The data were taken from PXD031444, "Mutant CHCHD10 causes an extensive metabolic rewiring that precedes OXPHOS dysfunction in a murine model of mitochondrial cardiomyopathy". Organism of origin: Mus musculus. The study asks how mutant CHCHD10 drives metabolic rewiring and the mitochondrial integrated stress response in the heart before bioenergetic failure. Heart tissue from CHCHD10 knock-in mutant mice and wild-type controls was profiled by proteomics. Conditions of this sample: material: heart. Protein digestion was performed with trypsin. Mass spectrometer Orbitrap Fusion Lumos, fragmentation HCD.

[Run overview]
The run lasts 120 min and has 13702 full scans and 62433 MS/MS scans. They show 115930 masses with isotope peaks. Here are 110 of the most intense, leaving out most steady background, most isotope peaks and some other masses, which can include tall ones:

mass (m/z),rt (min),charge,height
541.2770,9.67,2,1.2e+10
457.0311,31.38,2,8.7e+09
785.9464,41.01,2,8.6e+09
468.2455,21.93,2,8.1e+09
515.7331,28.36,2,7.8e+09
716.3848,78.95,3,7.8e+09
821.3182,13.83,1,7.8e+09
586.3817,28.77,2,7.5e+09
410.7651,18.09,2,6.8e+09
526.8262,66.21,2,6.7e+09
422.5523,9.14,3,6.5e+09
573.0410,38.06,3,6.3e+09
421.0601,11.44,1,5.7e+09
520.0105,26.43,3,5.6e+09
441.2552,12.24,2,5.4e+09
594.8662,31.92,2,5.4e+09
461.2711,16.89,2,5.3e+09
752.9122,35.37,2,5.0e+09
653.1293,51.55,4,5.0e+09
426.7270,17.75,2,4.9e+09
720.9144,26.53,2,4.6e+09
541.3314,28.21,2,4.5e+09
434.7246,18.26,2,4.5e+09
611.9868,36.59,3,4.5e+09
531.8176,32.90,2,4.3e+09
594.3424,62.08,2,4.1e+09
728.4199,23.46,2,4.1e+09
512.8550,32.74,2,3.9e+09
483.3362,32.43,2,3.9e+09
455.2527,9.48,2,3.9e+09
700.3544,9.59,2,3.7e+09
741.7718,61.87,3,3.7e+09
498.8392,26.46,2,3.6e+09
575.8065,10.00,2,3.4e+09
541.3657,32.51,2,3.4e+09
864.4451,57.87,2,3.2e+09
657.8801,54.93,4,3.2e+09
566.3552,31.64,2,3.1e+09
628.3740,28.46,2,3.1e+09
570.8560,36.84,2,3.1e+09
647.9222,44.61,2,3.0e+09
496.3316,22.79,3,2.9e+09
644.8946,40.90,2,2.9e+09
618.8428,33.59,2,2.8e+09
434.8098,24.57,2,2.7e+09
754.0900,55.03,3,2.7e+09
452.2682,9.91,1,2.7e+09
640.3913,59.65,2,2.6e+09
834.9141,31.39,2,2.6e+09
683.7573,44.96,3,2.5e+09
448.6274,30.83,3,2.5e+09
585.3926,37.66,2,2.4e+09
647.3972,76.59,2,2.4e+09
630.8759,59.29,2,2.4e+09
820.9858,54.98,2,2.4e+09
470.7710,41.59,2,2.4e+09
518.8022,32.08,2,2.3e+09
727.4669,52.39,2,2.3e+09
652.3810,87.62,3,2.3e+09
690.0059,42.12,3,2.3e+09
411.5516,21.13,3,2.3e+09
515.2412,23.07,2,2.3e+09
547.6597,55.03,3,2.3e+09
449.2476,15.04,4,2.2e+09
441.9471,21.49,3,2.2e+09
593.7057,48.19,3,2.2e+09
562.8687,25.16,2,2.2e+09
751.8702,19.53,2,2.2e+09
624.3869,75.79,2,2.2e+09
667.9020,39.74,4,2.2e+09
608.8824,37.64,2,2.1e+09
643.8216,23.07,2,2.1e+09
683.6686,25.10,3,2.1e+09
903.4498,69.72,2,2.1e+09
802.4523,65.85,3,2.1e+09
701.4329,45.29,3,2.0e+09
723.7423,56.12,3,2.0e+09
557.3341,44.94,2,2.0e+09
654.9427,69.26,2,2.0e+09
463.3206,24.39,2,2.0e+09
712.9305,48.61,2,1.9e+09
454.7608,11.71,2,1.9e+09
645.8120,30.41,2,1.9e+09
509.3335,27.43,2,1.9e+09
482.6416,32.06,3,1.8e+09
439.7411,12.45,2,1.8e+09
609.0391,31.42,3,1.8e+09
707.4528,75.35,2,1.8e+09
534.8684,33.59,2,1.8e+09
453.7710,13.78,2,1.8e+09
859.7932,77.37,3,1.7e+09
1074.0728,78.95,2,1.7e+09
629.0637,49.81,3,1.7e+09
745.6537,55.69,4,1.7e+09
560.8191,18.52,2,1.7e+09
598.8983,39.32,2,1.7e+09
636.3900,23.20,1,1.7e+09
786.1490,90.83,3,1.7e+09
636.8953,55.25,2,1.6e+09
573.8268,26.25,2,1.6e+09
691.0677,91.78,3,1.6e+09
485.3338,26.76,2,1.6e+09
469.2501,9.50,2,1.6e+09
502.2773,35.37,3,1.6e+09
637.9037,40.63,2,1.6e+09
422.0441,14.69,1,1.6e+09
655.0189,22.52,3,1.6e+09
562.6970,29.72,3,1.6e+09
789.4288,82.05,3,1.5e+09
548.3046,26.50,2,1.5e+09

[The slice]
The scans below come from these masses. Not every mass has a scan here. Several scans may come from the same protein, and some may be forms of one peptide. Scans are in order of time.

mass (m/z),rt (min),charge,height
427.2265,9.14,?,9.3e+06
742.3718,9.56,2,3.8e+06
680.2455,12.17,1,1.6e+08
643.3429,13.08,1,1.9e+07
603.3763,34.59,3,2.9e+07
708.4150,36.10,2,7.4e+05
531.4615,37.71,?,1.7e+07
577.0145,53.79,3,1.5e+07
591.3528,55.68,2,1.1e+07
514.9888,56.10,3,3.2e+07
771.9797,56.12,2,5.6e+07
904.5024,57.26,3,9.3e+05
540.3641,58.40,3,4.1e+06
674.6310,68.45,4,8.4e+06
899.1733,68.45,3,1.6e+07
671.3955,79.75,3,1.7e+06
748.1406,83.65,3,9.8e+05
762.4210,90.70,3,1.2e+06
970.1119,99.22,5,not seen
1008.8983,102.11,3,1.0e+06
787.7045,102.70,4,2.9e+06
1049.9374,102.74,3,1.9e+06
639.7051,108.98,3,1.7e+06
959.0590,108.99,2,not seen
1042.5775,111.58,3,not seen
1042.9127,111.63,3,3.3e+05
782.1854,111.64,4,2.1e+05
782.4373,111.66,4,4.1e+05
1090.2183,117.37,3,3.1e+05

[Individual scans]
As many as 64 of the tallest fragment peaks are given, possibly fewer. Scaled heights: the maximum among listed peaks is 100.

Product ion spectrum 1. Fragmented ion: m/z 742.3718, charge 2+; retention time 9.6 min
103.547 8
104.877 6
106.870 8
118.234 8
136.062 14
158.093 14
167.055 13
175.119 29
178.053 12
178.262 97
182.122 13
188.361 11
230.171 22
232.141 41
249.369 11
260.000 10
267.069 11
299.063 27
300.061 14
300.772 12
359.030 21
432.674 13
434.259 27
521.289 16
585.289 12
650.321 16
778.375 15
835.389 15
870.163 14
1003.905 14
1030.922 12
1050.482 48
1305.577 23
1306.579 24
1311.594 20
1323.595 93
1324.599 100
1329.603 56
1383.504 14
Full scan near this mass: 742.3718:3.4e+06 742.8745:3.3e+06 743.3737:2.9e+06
Proposed peptide: [+304.2071]-ESQGGATSTEGR
Chance of being right: 99%
Could also be: none
Protein: Spartin (Spart, Q8R1X6)
Explained peaks: 158.093 y1-17; 175.119 y1; 232.141 y2; 434.259 b1; 521.289 b2; 778.375 y8; 835.389 y9; 1050.482 y11

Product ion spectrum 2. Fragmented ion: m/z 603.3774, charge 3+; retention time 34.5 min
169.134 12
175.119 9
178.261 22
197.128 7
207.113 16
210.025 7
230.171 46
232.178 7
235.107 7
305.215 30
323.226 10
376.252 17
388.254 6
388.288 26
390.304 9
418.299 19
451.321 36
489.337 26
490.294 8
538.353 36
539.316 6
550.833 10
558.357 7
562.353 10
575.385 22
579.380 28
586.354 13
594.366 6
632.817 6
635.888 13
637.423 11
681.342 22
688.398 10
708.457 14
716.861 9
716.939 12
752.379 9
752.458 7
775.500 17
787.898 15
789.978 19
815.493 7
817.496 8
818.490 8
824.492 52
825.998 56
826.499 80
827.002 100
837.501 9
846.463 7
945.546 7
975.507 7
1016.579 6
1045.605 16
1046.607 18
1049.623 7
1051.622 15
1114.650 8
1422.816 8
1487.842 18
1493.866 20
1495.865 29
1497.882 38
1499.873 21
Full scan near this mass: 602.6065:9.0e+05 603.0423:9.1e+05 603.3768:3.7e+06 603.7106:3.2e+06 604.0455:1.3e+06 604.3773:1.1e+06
Proposed peptide: [+304.2071]-AYK[+304.2071]EAVSK[+304.2071]
Chance of being right: 99%
Could also be: none
Protein: Transcription factor A, mitochondrial (Tfam, P40630)
Explained peaks: 305.215 cleaved tag; 376.252 b1; 451.321 y1; 538.353 y2; 539.316 b2; 550.833 b4^2+; 586.354 b5^2+; 635.888 b6^2+; 637.423 y3; 708.457 y4; 716.939 y7^2+; 837.501 y5

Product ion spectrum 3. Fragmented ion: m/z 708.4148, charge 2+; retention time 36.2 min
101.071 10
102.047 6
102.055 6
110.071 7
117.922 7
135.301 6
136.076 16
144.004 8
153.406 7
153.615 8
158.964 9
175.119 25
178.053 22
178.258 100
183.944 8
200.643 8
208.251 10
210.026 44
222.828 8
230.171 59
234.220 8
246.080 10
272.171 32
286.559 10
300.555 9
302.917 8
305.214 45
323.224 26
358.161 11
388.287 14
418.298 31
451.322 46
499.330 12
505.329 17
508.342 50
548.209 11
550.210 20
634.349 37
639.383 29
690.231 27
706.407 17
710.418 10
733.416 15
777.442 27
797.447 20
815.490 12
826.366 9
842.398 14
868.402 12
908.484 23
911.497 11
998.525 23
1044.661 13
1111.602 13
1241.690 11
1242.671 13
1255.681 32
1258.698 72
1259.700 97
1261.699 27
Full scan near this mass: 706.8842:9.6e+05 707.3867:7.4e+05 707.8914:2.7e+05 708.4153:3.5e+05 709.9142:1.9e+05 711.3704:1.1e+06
Proposed peptide: [+304.2071]-LSNSAMGK[+304.2071]
Chance of being right: 99%
Could also be: none
Protein: ATP-binding cassette sub-family C member 4 (Abcc4, E9Q236)
Explained peaks: 305.214 cleaved tag; 418.298 b1; 451.322 y1; 505.329 b2; 508.342 y2; 639.383 y3; 706.407 b4; 710.418 y4; 777.442 b5; 797.447 y5; 908.484 b6; 911.497 y6; 998.525 y7

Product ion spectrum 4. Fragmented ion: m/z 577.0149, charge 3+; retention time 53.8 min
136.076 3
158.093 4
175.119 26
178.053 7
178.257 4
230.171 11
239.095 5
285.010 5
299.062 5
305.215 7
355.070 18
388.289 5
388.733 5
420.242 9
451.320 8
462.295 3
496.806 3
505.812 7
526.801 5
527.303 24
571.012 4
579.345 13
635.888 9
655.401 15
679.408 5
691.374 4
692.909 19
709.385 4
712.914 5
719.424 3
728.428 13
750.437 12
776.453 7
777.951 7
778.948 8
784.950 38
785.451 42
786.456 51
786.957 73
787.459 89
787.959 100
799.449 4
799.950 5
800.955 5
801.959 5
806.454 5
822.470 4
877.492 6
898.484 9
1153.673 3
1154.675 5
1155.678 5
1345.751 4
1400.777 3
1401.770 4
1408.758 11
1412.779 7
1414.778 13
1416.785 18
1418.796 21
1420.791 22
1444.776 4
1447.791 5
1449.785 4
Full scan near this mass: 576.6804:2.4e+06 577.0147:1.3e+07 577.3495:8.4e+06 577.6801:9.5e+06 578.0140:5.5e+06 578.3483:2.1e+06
Proposed peptide: [+304.2071]-DK[+304.2071]ASFLNAVR
Chance of being right: 99%
Could also be: none
Protein: Evolutionarily conserved signaling intermediate in Toll pathway, mitochondrial (Ecsit, Q9QZH6)
Explained peaks: 158.093 y1-17; 175.119 y1; 305.215 cleaved tag; 420.242 b1; 462.295 b3^2+; 496.806 b4-18^2+; 505.812 b4^2+; 571.012 p-18^3+; 579.345 b5^2+; 635.888 b6^2+; 655.401 y9^2+; 692.909 b7^2+; 719.424 y6; 728.428 b8^2+; 806.454 y7; 877.492 y8

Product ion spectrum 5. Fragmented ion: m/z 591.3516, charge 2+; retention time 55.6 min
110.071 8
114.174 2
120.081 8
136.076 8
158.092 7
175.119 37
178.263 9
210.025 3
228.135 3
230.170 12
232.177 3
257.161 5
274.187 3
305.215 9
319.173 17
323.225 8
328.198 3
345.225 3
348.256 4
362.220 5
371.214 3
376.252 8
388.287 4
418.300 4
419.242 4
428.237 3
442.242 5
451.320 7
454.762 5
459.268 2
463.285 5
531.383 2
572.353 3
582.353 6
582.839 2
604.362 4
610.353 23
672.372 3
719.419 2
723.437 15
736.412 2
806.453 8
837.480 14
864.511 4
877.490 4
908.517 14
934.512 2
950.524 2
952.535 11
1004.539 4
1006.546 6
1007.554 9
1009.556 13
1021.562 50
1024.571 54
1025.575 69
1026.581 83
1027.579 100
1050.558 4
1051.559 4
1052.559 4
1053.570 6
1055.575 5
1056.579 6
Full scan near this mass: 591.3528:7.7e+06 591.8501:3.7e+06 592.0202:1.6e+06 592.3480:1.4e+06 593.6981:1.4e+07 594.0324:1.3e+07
Against scan 4, the neutral mass is about 547.33 Da lighter. Shared peaks include scan 4's y1, y6 and y7.
Proposed peptide: [+304.2071]-ASFLNAVR
Chance of being right: 99%
Could also be: none
Protein: Evolutionarily conserved signaling intermediate in Toll pathway, mitochondrial (Ecsit, Q9QZH6)
Explained peaks: 120.081 imm(F); 158.092 y1-17; 175.119 y1; 257.161 y2-17; 274.187 y2; 305.215 cleaved tag; 328.198 y3-17; 345.225 y3; 348.256 a1; 376.252 b1; 442.242 y4-17; 459.268 y4; 463.285 b2; 572.353 y5; 582.839 p-17^2+; 610.353 b3; 719.419 y6; 723.437 b4; 806.453 y7; 837.480 b5; 908.517 b6

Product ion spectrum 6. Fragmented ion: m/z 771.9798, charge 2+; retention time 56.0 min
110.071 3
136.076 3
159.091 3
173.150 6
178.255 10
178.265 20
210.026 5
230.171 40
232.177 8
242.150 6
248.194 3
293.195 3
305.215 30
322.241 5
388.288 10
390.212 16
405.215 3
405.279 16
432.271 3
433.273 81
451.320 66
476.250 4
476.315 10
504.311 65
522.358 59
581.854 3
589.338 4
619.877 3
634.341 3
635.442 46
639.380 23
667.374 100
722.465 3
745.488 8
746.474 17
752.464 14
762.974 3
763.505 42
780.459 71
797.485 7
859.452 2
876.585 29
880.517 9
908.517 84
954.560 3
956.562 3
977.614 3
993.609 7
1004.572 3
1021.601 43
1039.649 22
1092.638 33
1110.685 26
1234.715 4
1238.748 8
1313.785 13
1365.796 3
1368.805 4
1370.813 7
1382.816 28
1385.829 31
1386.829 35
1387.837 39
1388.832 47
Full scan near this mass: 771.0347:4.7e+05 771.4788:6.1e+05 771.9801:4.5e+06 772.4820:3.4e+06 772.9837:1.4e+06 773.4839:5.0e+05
Proposed peptide: [+304.2071]-QAYIQLAK[+304.2071]
Chance of being right: 99%
Could also be: none
Protein: Transcription factor A, mitochondrial (Tfam, P40630)
Explained peaks: 136.076 imm(Y); 242.150 IQ internal; 305.215 cleaved tag; 405.215 YIQ internal; 405.279 a1; 433.273 b1; 451.320 y1; 476.250 AYIQ internal; 476.315 a2; 504.311 b2; 522.358 y2; 635.442 y3; 639.380 a3; 667.374 b3; 745.488 y4-18; 746.474 y4-17; 752.464 a4; 762.974 p-18^2+; 763.505 y4; 780.459 b4; 876.585 y5; 880.517 a5; 908.517 b5; 993.609 a6; 1004.572 b6-17; 1021.601 b6; 1039.649 y6; 1092.638 b7; 1110.685 y7

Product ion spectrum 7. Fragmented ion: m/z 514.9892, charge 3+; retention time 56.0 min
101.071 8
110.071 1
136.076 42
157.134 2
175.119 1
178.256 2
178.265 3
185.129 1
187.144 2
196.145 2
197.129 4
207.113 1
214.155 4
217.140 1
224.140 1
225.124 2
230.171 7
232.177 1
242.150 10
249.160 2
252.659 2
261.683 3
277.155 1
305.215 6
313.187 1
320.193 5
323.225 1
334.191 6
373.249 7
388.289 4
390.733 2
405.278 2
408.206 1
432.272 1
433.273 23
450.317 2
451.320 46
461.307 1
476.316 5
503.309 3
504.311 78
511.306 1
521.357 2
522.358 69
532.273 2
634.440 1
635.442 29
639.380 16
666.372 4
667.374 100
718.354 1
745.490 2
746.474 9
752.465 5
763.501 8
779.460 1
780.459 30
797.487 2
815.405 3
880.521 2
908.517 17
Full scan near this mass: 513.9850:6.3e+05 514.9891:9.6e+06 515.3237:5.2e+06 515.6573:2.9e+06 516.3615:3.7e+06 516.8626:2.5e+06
The same neutral mass as scan 6, in a different charge state and at about the same time. Shared peaks include that scan's b2, b3, b4, b5, y1, y2, y3 and y4.
Proposed peptide: [+304.2071]-QAYIQLAK[+304.2071]
Chance of being right: 99%
Could also be: none
Protein: Transcription factor A, mitochondrial (Tfam, P40630)
Explained peaks: 101.071 imm(Q); 136.076 imm(Y); 157.134 LA-28 internal; 185.129 LA internal; 214.155 IQ-28 internal; 242.150 IQ internal; 249.160 YI-28 internal; 261.683 y2^2+; 277.155 YI internal; 305.215 cleaved tag; 313.187 QLA internal; 405.278 a1; 433.273 b1; 451.320 y1; 476.316 a2; 504.311 b2; 522.358 y2; 635.442 y3; 639.380 a3; 667.374 b3; 745.490 y4-18; 746.474 y4-17; 752.465 a4; 763.501 y4; 780.459 b4; 880.521 a5; 908.517 b5

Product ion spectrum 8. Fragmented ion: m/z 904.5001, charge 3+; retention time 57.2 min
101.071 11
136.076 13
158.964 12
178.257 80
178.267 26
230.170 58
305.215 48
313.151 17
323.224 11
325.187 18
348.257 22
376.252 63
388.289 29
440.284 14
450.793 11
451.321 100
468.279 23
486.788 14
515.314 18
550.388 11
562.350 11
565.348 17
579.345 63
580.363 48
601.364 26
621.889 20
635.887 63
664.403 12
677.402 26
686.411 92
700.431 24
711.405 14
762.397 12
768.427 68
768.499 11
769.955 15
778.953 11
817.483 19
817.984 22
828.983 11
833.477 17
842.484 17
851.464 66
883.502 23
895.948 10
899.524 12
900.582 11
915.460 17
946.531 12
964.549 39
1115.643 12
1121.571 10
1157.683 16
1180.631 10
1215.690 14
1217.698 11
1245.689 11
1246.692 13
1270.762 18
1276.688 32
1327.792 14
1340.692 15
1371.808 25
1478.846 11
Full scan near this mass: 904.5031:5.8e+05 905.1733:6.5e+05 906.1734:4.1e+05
Proposed peptide: [+304.2071]-YK[+304.2071]EQLTPSQLM[+15.9949]GMEK[+304.2071]
Chance of being right: 99%
Could also be: none
Protein: Transcription factor A, mitochondrial (Tfam, P40630)
Explained peaks: 101.071 imm(Q); 136.076 imm(Y); 305.215 cleaved tag; 313.151 PSQ internal; 440.284 a1; 450.793 b2^2+; 451.321 y1; 468.279 b1; 515.314 b3^2+; 562.350 y2-18; 579.345 b4^2+; 580.363 y2; 635.887 b5^2+; 677.402 b6-18^2+; 686.411 b6^2+; 711.405 y3; 768.427 y4; 833.477 b9-18^2+; 842.484 b9^2+; 851.464 y5-64; 900.582 b2; 915.460 y5; 964.549 y6-64; 1157.683 b4; 1270.762 b5; 1276.688 y9-64; 1340.692 y9; 1371.808 b6

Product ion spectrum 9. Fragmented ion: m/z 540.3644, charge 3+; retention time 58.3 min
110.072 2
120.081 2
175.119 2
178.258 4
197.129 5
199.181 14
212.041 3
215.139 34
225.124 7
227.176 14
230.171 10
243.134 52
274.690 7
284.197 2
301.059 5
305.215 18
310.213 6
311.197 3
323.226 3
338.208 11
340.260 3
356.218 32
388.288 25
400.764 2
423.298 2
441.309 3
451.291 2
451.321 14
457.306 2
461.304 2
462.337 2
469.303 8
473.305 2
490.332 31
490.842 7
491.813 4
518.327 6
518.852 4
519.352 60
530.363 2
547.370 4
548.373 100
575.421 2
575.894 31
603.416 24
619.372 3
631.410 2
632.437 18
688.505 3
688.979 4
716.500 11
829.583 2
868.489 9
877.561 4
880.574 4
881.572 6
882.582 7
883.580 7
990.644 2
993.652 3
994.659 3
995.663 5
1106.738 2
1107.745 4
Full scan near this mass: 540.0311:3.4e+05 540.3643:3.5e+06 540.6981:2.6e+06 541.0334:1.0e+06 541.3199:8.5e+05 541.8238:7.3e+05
Proposed peptide: ELILLGK[+304.2071]PK[+304.2071]
Chance of being right: 99%
Could also be: none
Protein: Transcription factor A, mitochondrial (Tfam, P40630)
Explained peaks: 199.181 LI-28 internal; 215.139 a2; 225.124 b2-18; 227.176 LI internal; 243.134 b2; 274.690 y2^2+; 284.197 LLG internal; 305.215 cleaved tag; 338.208 b3-18; 340.260 LIL internal; 356.218 b3; 441.309 a4; 451.291 b4-18; 451.321 y1; 462.337 GK[+304.2071]-28 internal; 469.303 b4; 490.332 GK[+304.2071] internal; 490.842 y3^2+; 519.352 y4^2+; 530.363 y2-18; 548.373 y2; 575.894 y5^2+; 603.416 LGK[+304.2071] internal; 632.437 y6^2+; 688.979 y7^2+; 716.500 LLGK[+304.2071] internal

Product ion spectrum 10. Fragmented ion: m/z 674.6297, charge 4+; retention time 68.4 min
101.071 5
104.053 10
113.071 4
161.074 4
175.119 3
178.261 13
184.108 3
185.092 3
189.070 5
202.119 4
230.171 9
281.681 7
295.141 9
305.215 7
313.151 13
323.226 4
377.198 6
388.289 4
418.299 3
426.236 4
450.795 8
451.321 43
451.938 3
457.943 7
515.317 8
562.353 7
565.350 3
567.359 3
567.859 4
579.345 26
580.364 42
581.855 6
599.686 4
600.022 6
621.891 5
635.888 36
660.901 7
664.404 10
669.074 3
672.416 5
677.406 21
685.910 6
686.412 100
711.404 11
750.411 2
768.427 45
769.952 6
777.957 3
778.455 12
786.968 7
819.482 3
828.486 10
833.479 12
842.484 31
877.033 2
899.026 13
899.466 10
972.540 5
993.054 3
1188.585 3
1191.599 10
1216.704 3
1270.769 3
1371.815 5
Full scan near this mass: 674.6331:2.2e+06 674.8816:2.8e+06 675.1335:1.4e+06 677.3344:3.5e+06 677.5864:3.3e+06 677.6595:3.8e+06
Relative to scan 8, the neutral mass is about 15.99 Da lighter. The peaks in common include scan 8's b5^2+, b6, b6^2+, b9^2+, y1, y2, y3 and y4. Moved by the same mass: scan 8's y5 to 899.466.
Proposed peptide: [+304.2071]-YK[+304.2071]EQLTPSQLMGMEK[+304.2071]
Chance of being right: 99%
Could also be: none
Protein: Transcription factor A, mitochondrial (Tfam, P40630)
Explained peaks: 101.071 imm(Q); 104.053 imm(M); 161.074 MG-28 internal; 185.092 PS internal; 189.070 MG internal; 281.681 y2-18^2+; 295.141 PSQ-18 internal; 305.215 cleaved tag; 313.151 PSQ internal; 426.236 PSQL internal; 450.795 b2^2+; 451.321 y1; 515.317 b3^2+; 562.353 y2-18; 579.345 b4^2+; 580.364 y2; 635.888 b5^2+; 677.406 b6-18^2+; 686.412 b6^2+; 711.404 y3; 750.411 y4-18; 768.427 y4; 778.455 b8^2+; 833.479 b9-18^2+; 842.484 b9^2+; 899.026 b10^2+; 899.466 y5; 993.054 b12^2+; 1270.769 b5; 1371.815 b6

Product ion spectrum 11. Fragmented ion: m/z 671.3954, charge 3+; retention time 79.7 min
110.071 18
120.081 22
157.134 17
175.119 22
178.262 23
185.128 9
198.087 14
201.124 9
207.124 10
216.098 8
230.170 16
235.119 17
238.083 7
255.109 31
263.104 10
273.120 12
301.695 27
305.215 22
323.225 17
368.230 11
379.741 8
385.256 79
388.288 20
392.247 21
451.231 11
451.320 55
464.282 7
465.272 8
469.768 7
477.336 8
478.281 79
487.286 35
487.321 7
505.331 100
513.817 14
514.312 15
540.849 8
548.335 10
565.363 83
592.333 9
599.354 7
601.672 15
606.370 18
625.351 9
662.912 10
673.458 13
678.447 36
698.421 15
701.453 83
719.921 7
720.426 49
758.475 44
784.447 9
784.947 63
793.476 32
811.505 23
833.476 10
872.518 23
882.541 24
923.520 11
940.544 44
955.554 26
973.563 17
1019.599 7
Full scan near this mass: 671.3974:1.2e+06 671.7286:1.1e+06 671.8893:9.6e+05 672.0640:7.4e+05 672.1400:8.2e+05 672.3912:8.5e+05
Proposed peptide: [+304.2071]-SLPVGNTVFDLNK[+304.2071]
Chance of being right: 99%
Could also be: none
Protein: Apolipoprotein B-100 (Apob, E9Q414)
Explained peaks: 120.081 imm(F); 198.087 NT-18 internal; 201.124 TV internal; 216.098 NT internal; 255.109 GNT-18 internal; 263.104 FD internal; 273.120 GNT internal; 305.215 cleaved tag; 392.247 b1; 451.320 y1; 477.336 a2; 487.321 b2-18; 505.331 b2; 548.335 y2-17; 565.363 y2; 673.458 a4; 678.447 y3; 701.453 b4; 758.475 b5; 793.476 y4; 872.518 b6; 923.520 y5-17; 940.544 y5; 955.554 b7-18; 973.563 b7

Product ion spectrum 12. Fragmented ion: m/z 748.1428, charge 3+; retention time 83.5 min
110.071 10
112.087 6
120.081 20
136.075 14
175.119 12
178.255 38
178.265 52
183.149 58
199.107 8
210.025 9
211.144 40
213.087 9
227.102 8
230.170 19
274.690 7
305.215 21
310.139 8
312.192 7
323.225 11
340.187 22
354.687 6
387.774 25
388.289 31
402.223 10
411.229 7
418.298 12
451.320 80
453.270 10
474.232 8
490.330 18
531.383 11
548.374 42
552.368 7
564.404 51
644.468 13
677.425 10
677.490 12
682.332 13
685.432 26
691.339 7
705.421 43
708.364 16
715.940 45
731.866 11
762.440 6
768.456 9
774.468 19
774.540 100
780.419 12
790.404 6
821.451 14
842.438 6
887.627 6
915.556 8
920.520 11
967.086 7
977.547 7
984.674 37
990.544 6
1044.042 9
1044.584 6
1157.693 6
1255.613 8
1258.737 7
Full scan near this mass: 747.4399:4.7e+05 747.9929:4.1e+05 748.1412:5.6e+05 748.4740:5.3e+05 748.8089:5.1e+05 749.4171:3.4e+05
Proposed peptide: SQGK[+304.2071]PIELTPLPLLK[+304.2071]
Chance of being right: 99%
Could also be: none
Protein: Serine/threonine-protein phosphatase 2A 56 kDa regulatory subunit epsilon isoform (Ppp2r5e, Q61151)
Explained peaks: 305.215 cleaved tag; 312.192 LTP internal; 340.187 PIE internal; 387.774 y4^2+; 451.320 y1; 453.270 PIEL internal; 564.404 y2; 677.425 a4; 677.490 y3; 705.421 b4; 774.468 b12-18^2+; 774.540 y4; 887.627 y5; 915.556 b6; 984.674 y6; 1044.584 b7; 1157.693 b8; 1258.737 b9

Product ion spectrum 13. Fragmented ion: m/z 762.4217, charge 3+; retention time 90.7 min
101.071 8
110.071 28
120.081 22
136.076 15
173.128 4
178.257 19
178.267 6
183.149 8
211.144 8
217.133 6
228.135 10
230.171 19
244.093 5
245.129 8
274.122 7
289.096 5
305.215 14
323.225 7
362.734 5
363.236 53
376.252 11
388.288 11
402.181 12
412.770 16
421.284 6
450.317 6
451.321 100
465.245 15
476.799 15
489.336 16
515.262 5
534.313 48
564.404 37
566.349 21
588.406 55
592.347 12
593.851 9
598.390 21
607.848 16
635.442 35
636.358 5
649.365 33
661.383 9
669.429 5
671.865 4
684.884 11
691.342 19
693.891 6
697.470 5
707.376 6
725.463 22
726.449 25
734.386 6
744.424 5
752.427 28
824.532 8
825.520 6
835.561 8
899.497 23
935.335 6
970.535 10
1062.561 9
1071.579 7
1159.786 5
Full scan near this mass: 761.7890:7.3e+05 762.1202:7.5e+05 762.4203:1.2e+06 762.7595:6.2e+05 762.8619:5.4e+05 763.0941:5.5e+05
Proposed peptide: [+304.2071]-AIVHVQDFTAFWDK[+304.2071]
Chance of being right: 90%
Could also be: none
Protein: ATP-binding cassette sub-family C member 4 (Abcc4, E9Q236)
Explained peaks: 101.071 imm(Q); 110.071 imm(H); 120.081 imm(F); 228.135 VQ internal; 244.093 QD internal; 305.215 cleaved tag; 363.236 b4^2+; 376.252 b1; 412.770 b5^2+; 451.321 y1; 476.799 b6^2+; 489.336 b2; 534.313 b7^2+; 566.349 y2; 588.406 b3; 607.848 b8^2+; 649.365 b9-18^2+; 684.884 b10-18^2+; 693.891 b10^2+; 697.470 a4; 725.463 b4; 752.427 y3; 824.532 b5; 899.497 y4; 970.535 y5; 1071.579 y6

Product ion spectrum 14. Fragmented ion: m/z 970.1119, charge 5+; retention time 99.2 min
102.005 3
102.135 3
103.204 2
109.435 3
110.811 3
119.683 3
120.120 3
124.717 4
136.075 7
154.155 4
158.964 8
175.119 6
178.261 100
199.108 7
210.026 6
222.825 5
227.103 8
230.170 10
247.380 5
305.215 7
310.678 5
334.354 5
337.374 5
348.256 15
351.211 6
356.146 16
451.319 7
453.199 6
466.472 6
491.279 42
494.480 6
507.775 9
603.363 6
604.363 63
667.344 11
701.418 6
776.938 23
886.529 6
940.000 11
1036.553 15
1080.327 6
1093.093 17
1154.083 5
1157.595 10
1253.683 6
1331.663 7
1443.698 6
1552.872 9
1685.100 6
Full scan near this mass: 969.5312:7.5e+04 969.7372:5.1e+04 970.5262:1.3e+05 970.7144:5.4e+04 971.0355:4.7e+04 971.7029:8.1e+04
Proposed peptide: [+304.2071]-ADLPPPEEEK[+304.2071]VEEIPEEWELYYPQK[+304.2071]LDLEYSR
Chance of being right: 90%
Could also be: none
Protein: Evolutionarily conserved signaling intermediate in Toll pathway, mitochondrial (Ecsit, Q9QZH6)
Explained peaks: 136.075 imm(Y); 175.119 y1; 199.108 PE-28 internal; 227.103 PE internal; 305.215 cleaved tag; 348.256 a1; 356.146 PEE internal; 453.199 PPEE internal; 491.279 b2; 604.363 b3; 667.344 y5; 701.418 b4; 776.938 y10^2+; 886.529 PQK[+304.2071]LD internal; 940.000 y12^2+; 1036.553 b13^2+; 1093.093 b14^2+; 1331.663 y18^2+; 1552.872 y10

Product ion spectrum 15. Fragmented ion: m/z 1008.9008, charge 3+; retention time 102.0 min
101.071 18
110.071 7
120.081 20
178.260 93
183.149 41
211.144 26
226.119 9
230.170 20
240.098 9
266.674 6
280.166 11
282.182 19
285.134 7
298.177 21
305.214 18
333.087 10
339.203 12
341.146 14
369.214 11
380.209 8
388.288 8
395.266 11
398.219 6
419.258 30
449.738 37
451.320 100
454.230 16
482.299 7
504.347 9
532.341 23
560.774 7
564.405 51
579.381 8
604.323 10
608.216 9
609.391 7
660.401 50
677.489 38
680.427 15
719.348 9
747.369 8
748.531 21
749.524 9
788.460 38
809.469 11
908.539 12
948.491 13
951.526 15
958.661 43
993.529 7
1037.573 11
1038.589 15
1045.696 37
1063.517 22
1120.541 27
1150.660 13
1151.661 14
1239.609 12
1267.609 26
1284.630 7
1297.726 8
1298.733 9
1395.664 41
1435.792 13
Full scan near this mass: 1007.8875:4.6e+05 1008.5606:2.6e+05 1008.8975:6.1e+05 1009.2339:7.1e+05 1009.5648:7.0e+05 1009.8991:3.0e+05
Proposed peptide: [+304.2071]-NLQQC[+57.0215]DGFQPISTSVSPLALIK[+304.2071]
Chance of being right: 99%
Could also be: none
Protein: Apolipoprotein B-100 (Apob, E9Q414)
Explained peaks: 101.071 imm(Q); 120.081 imm(F); 183.149 PI-28 internal; 211.144 PI internal; 226.119 QP internal; 280.166 PIS-18 internal; 282.182 PLA internal; 298.177 PIS internal; 305.214 cleaved tag; 333.087 C[+57.0215]DG internal; 339.203 QPI internal; 369.214 SPLA internal; 395.266 PLAL internal; 419.258 b1; 451.320 y1; 504.347 a2; 532.341 b2; 564.405 y2; 660.401 b3; 677.489 y3; 748.531 y4; 788.460 b4; 948.491 b5; 958.661 y6; 1045.696 y7; 1063.517 b6; 1120.541 b7; 1239.609 a8; 1267.609 b8; 1395.664 b9

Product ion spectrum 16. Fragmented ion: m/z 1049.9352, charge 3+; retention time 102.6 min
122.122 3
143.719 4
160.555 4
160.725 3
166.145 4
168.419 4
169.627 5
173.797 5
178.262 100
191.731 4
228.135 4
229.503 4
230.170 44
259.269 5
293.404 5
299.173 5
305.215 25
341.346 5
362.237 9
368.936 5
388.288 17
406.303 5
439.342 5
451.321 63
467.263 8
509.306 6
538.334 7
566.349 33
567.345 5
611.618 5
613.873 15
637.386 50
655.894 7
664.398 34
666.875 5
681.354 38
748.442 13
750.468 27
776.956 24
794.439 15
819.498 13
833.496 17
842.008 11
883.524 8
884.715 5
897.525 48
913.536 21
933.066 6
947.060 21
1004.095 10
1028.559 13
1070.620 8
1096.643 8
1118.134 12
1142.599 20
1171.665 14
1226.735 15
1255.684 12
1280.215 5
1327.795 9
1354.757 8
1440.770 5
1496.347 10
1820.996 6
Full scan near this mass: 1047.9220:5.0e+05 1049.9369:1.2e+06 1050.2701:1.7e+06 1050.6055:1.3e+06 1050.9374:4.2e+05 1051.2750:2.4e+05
Proposed peptide: [+304.2071]-GFGDLK[+304.2071]TPAGLQVLNDYLADK[+304.2071]
Chance of being right: 99%
Could also be: none
Protein: Elongation factor 1-beta (Eef1b, O70251)
Explained peaks: 228.135 QV internal; 299.173 GLQ internal; 305.215 cleaved tag; 362.237 b1; 451.321 y1; 467.263 PAGLQ internal; 509.306 b2; 538.334 a3; 566.349 y2; 613.873 b6^2+; 637.386 y3; 664.398 b7^2+; 681.354 b4; 748.442 b9^2+; 750.468 y4; 776.956 b10^2+; 794.439 b5; 833.496 b11^2+; 897.525 b12^2+; 913.536 y5; 947.060 b13^2+; 1028.559 y6; 1118.134 b16^2+; 1142.599 y7; 1226.735 b6; 1255.684 y8; 1327.795 b7; 1354.757 y9; 1820.996 y14

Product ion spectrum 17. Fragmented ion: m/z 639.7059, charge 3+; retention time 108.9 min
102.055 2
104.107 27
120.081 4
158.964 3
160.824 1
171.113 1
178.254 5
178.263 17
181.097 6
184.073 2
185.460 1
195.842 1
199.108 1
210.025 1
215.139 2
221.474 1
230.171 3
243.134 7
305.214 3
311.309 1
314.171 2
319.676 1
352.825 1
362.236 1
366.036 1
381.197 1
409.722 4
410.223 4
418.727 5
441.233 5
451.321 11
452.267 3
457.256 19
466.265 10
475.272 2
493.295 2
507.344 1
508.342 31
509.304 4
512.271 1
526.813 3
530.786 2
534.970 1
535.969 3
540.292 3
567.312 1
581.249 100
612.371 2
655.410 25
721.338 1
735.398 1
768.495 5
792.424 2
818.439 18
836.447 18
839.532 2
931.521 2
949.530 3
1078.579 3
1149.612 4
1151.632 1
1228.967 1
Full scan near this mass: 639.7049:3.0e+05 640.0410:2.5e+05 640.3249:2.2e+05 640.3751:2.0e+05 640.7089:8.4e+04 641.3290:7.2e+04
Proposed peptide: [+304.2071]-GFEPTLEALFGK[+304.2071]
Chance of being right: 99%
Could also be: none
Protein: Apolipoprotein B-100 (Apob, E9Q414)
Explained peaks: 102.055 imm(E); 120.081 imm(F); 305.214 cleaved tag; 314.171 LEA internal; 362.236 b1; 441.233 EPTL internal; 451.321 y1; 508.342 y2; 509.304 b2; 512.271 PTLEA internal; 655.410 y3; 735.398 b4; 768.495 y4; 818.439 b5-18; 836.447 b5; 839.532 y5; 931.521 b6-18; 949.530 b6; 1078.579 b7; 1149.612 b8

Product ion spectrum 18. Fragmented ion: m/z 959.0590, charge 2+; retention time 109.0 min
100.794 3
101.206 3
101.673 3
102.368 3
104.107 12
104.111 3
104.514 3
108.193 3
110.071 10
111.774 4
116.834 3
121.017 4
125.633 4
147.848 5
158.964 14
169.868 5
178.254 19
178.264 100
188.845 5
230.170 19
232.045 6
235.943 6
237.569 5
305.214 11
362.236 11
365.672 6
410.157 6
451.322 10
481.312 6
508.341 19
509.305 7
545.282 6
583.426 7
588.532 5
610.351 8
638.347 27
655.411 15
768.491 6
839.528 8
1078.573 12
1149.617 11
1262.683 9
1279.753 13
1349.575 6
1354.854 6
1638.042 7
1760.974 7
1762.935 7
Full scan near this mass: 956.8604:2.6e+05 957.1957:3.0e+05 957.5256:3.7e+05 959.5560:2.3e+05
The same neutral mass as scan 17, at another charge and at about the same time. Recurring here: that scan's b2, b7, b8, y1, y2, y3, y4 and y5.
Proposed peptide: [+304.2071]-GFEPTLEALFGK[+304.2071]
Chance of being right: 99%
Could also be: none
Protein: Apolipoprotein B-100 (Apob, E9Q414)
Explained peaks: 305.214 cleaved tag; 362.236 b1; 451.322 y1; 481.312 a2; 508.341 y2; 509.305 b2; 610.351 a3; 638.347 b3; 655.411 y3; 768.491 y4; 839.528 y5; 1078.573 b7; 1149.617 b8; 1262.683 b9; 1279.753 y9

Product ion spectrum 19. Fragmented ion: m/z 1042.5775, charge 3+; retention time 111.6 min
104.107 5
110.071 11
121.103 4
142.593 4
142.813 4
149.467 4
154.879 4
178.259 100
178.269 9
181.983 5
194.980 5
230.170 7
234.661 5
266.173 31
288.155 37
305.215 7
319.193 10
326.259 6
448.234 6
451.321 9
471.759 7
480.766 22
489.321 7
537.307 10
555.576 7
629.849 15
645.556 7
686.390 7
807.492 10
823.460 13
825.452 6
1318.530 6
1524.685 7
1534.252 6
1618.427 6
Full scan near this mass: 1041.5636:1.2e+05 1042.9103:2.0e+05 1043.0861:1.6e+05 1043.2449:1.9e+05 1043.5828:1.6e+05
Proposed peptide: [+304.2071]-NFVASHIANILNSEELYVQDLK[+304.2071]
Chance of being right: 90%
Could also be: none
Protein: Apolipoprotein B-100 (Apob, E9Q414)
Explained peaks: 110.071 imm(H); 305.215 cleaved tag; 451.321 y1; 471.759 b6-18^2+; 480.766 b6^2+; 537.307 b7^2+; 629.849 b9^2+; 686.390 b10^2+; 807.492 y4; 823.460 b5

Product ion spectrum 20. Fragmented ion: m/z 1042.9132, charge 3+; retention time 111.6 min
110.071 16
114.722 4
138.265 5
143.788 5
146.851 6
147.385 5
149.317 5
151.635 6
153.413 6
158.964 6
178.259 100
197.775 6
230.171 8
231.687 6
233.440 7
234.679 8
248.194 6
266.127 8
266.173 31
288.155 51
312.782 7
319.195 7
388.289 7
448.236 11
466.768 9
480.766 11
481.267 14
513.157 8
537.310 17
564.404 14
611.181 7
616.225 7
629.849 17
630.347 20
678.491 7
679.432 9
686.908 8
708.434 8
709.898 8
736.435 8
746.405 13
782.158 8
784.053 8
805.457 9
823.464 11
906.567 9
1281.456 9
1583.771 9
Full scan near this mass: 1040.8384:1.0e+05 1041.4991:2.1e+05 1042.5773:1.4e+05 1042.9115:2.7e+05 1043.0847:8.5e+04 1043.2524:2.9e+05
Proposed peptide: [+304.2071]-NFVASHIANILNSEELYVQDLK[+304.2071] selected as M+1
Chance of being right: 90%
Could also be: none
Protein: Apolipoprotein B-100 (Apob, E9Q414)
Explained peaks: 110.071 imm(H); 480.766 b6^2+; 481.267 b6^2+ iso1; 537.310 b7^2+; 564.404 y2; 629.849 b9^2+; 630.347 b9^2+ iso1; 679.432 y3; 708.434 a4; 736.435 b4; 805.457 b5-18; 823.464 b5; 906.567 y5

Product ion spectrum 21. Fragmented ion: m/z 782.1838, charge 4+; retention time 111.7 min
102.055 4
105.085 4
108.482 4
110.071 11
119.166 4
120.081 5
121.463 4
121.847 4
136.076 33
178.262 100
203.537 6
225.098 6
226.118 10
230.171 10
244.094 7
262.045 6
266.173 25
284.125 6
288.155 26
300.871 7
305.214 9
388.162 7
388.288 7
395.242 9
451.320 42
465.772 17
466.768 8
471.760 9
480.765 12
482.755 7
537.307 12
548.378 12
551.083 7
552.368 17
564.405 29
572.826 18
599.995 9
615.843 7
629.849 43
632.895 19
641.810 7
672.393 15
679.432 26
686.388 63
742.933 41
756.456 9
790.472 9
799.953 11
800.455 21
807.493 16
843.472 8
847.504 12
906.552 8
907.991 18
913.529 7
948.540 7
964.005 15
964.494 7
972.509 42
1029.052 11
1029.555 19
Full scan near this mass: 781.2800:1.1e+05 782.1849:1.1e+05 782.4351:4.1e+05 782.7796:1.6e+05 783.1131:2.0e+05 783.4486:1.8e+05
The same neutral mass as scan 19, in a different charge state and at about the same time. The peaks in common include scan 19's b6^2+, b7^2+, b9^2+, b10^2+, y1 and y4.
Proposed peptide: [+304.2071]-NFVASHIANILNSEELYVQDLK[+304.2071]
Chance of being right: 99%
Could also be: none
Protein: Apolipoprotein B-100 (Apob, E9Q414)
Explained peaks: 102.055 imm(E); 110.071 imm(H); 120.081 imm(F); 136.076 imm(Y); 225.098 SH internal; 244.094 QD internal; 305.214 cleaved tag; 395.242 y4-18^2+; 451.320 y1; 471.760 b6-18^2+; 480.765 b6^2+; 537.307 b7^2+; 564.405 y2; 572.826 b8^2+; 629.849 b9^2+; 679.432 y3; 686.388 b10^2+; 742.933 b11^2+; 790.472 y4-17; 799.953 b12^2+; 807.493 y4; 843.472 b13^2+; 906.552 y5; 907.991 b14^2+; 964.005 b15-17^2+; 972.509 b15^2+; 1029.052 b16^2+; 1029.555 b16^2+ iso1

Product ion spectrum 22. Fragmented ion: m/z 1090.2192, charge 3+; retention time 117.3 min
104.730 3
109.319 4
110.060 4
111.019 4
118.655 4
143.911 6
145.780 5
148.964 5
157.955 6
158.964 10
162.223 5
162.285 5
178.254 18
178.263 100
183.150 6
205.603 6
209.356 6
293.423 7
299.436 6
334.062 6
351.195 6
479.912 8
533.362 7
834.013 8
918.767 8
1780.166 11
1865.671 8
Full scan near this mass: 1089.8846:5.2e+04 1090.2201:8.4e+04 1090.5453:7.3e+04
Proposed peptide: not identified

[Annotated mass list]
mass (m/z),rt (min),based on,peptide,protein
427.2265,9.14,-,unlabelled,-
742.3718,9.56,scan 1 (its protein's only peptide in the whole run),[+304.2071]-ESQGGATSTEGR,Spart (rests on one peptide)
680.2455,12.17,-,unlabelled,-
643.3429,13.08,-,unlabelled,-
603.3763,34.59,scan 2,[+304.2071]-AYK[+304.2071]EAVSK[+304.2071],Tfam
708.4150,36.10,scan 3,[+304.2071]-LSNSAMGK[+304.2071],Abcc4
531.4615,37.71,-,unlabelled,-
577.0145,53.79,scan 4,[+304.2071]-DK[+304.2071]ASFLNAVR,Ecsit
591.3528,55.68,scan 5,[+304.2071]-ASFLNAVR,Ecsit
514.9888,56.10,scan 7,[+304.2071]-QAYIQLAK[+304.2071],Tfam
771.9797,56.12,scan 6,[+304.2071]-QAYIQLAK[+304.2071],Tfam
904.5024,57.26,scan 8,[+304.2071]-YK[+304.2071]EQLTPSQLM[+15.9949]GMEK[+304.2071],Tfam
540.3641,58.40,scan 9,ELILLGK[+304.2071]PK[+304.2071],Tfam
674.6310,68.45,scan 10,[+304.2071]-YK[+304.2071]EQLTPSQLMGMEK[+304.2071],Tfam
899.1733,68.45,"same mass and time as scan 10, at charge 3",[+304.2071]-YK[+304.2071]EQLTPSQLMGMEK[+304.2071],Tfam
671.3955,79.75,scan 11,[+304.2071]-SLPVGNTVFDLNK[+304.2071],Apob
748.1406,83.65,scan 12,SQGK[+304.2071]PIELTPLPLLK[+304.2071],Ppp2r5e
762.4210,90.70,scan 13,[+304.2071]-AIVHVQDFTAFWDK[+304.2071],Abcc4
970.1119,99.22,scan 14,[+304.2071]-ADLPPPEEEK[+304.2071]VEEIPEEWELYYPQK[+304.2071]LDLEYSR,Ecsit
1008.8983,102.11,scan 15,[+304.2071]-NLQQC[+57.0215]DGFQPISTSVSPLALIK[+304.2071],Apob
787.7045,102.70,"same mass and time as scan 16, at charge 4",[+304.2071]-GFGDLK[+304.2071]TPAGLQVLNDYLADK[+304.2071],Eef1b
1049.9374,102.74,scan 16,[+304.2071]-GFGDLK[+304.2071]TPAGLQVLNDYLADK[+304.2071],Eef1b
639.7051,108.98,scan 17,[+304.2071]-GFEPTLEALFGK[+304.2071],Apob
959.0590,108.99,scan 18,[+304.2071]-GFEPTLEALFGK[+304.2071],Apob
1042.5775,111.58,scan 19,[+304.2071]-NFVASHIANILNSEELYVQDLK[+304.2071],Apob
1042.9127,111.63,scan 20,[+304.2071]-NFVASHIANILNSEELYVQDLK[+304.2071] selected as M+1,Apob
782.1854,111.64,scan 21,[+304.2071]-NFVASHIANILNSEELYVQDLK[+304.2071],Apob
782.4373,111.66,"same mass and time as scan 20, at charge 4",[+304.2071]-NFVASHIANILNSEELYVQDLK[+304.2071] selected as M+1,Apob
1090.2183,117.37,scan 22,unlabelled,-

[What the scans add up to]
- Scans 2, 6, 7, 8, 9 and 10: 4 peptides of Transcription factor A, mitochondrial (Tfam, P40630). These scans cover residues 108-130, 147-155 and 197-204 of its 243 residues.
- Scans 3 and 13: 2 peptides of ATP-binding cassette sub-family C member 4 (Abcc4, E9Q236). These scans cover residues 181-188 and 408-421 of its 1325 residues.
- Scans 4, 5 and 14: 3 peptides of Evolutionarily conserved signaling intermediate in Toll pathway, mitochondrial (Ecsit, Q9QZH6). These scans cover residues 85-94 and 307-338 of its 435 residues.
- Scans 11, 15, 17, 18, 19, 20 and 21: 4 peptides of Apolipoprotein B-100 (Apob, E9Q414). These scans cover residues 208-229, 591-612, 696-707 and 3795-3807 of its 4505 residues.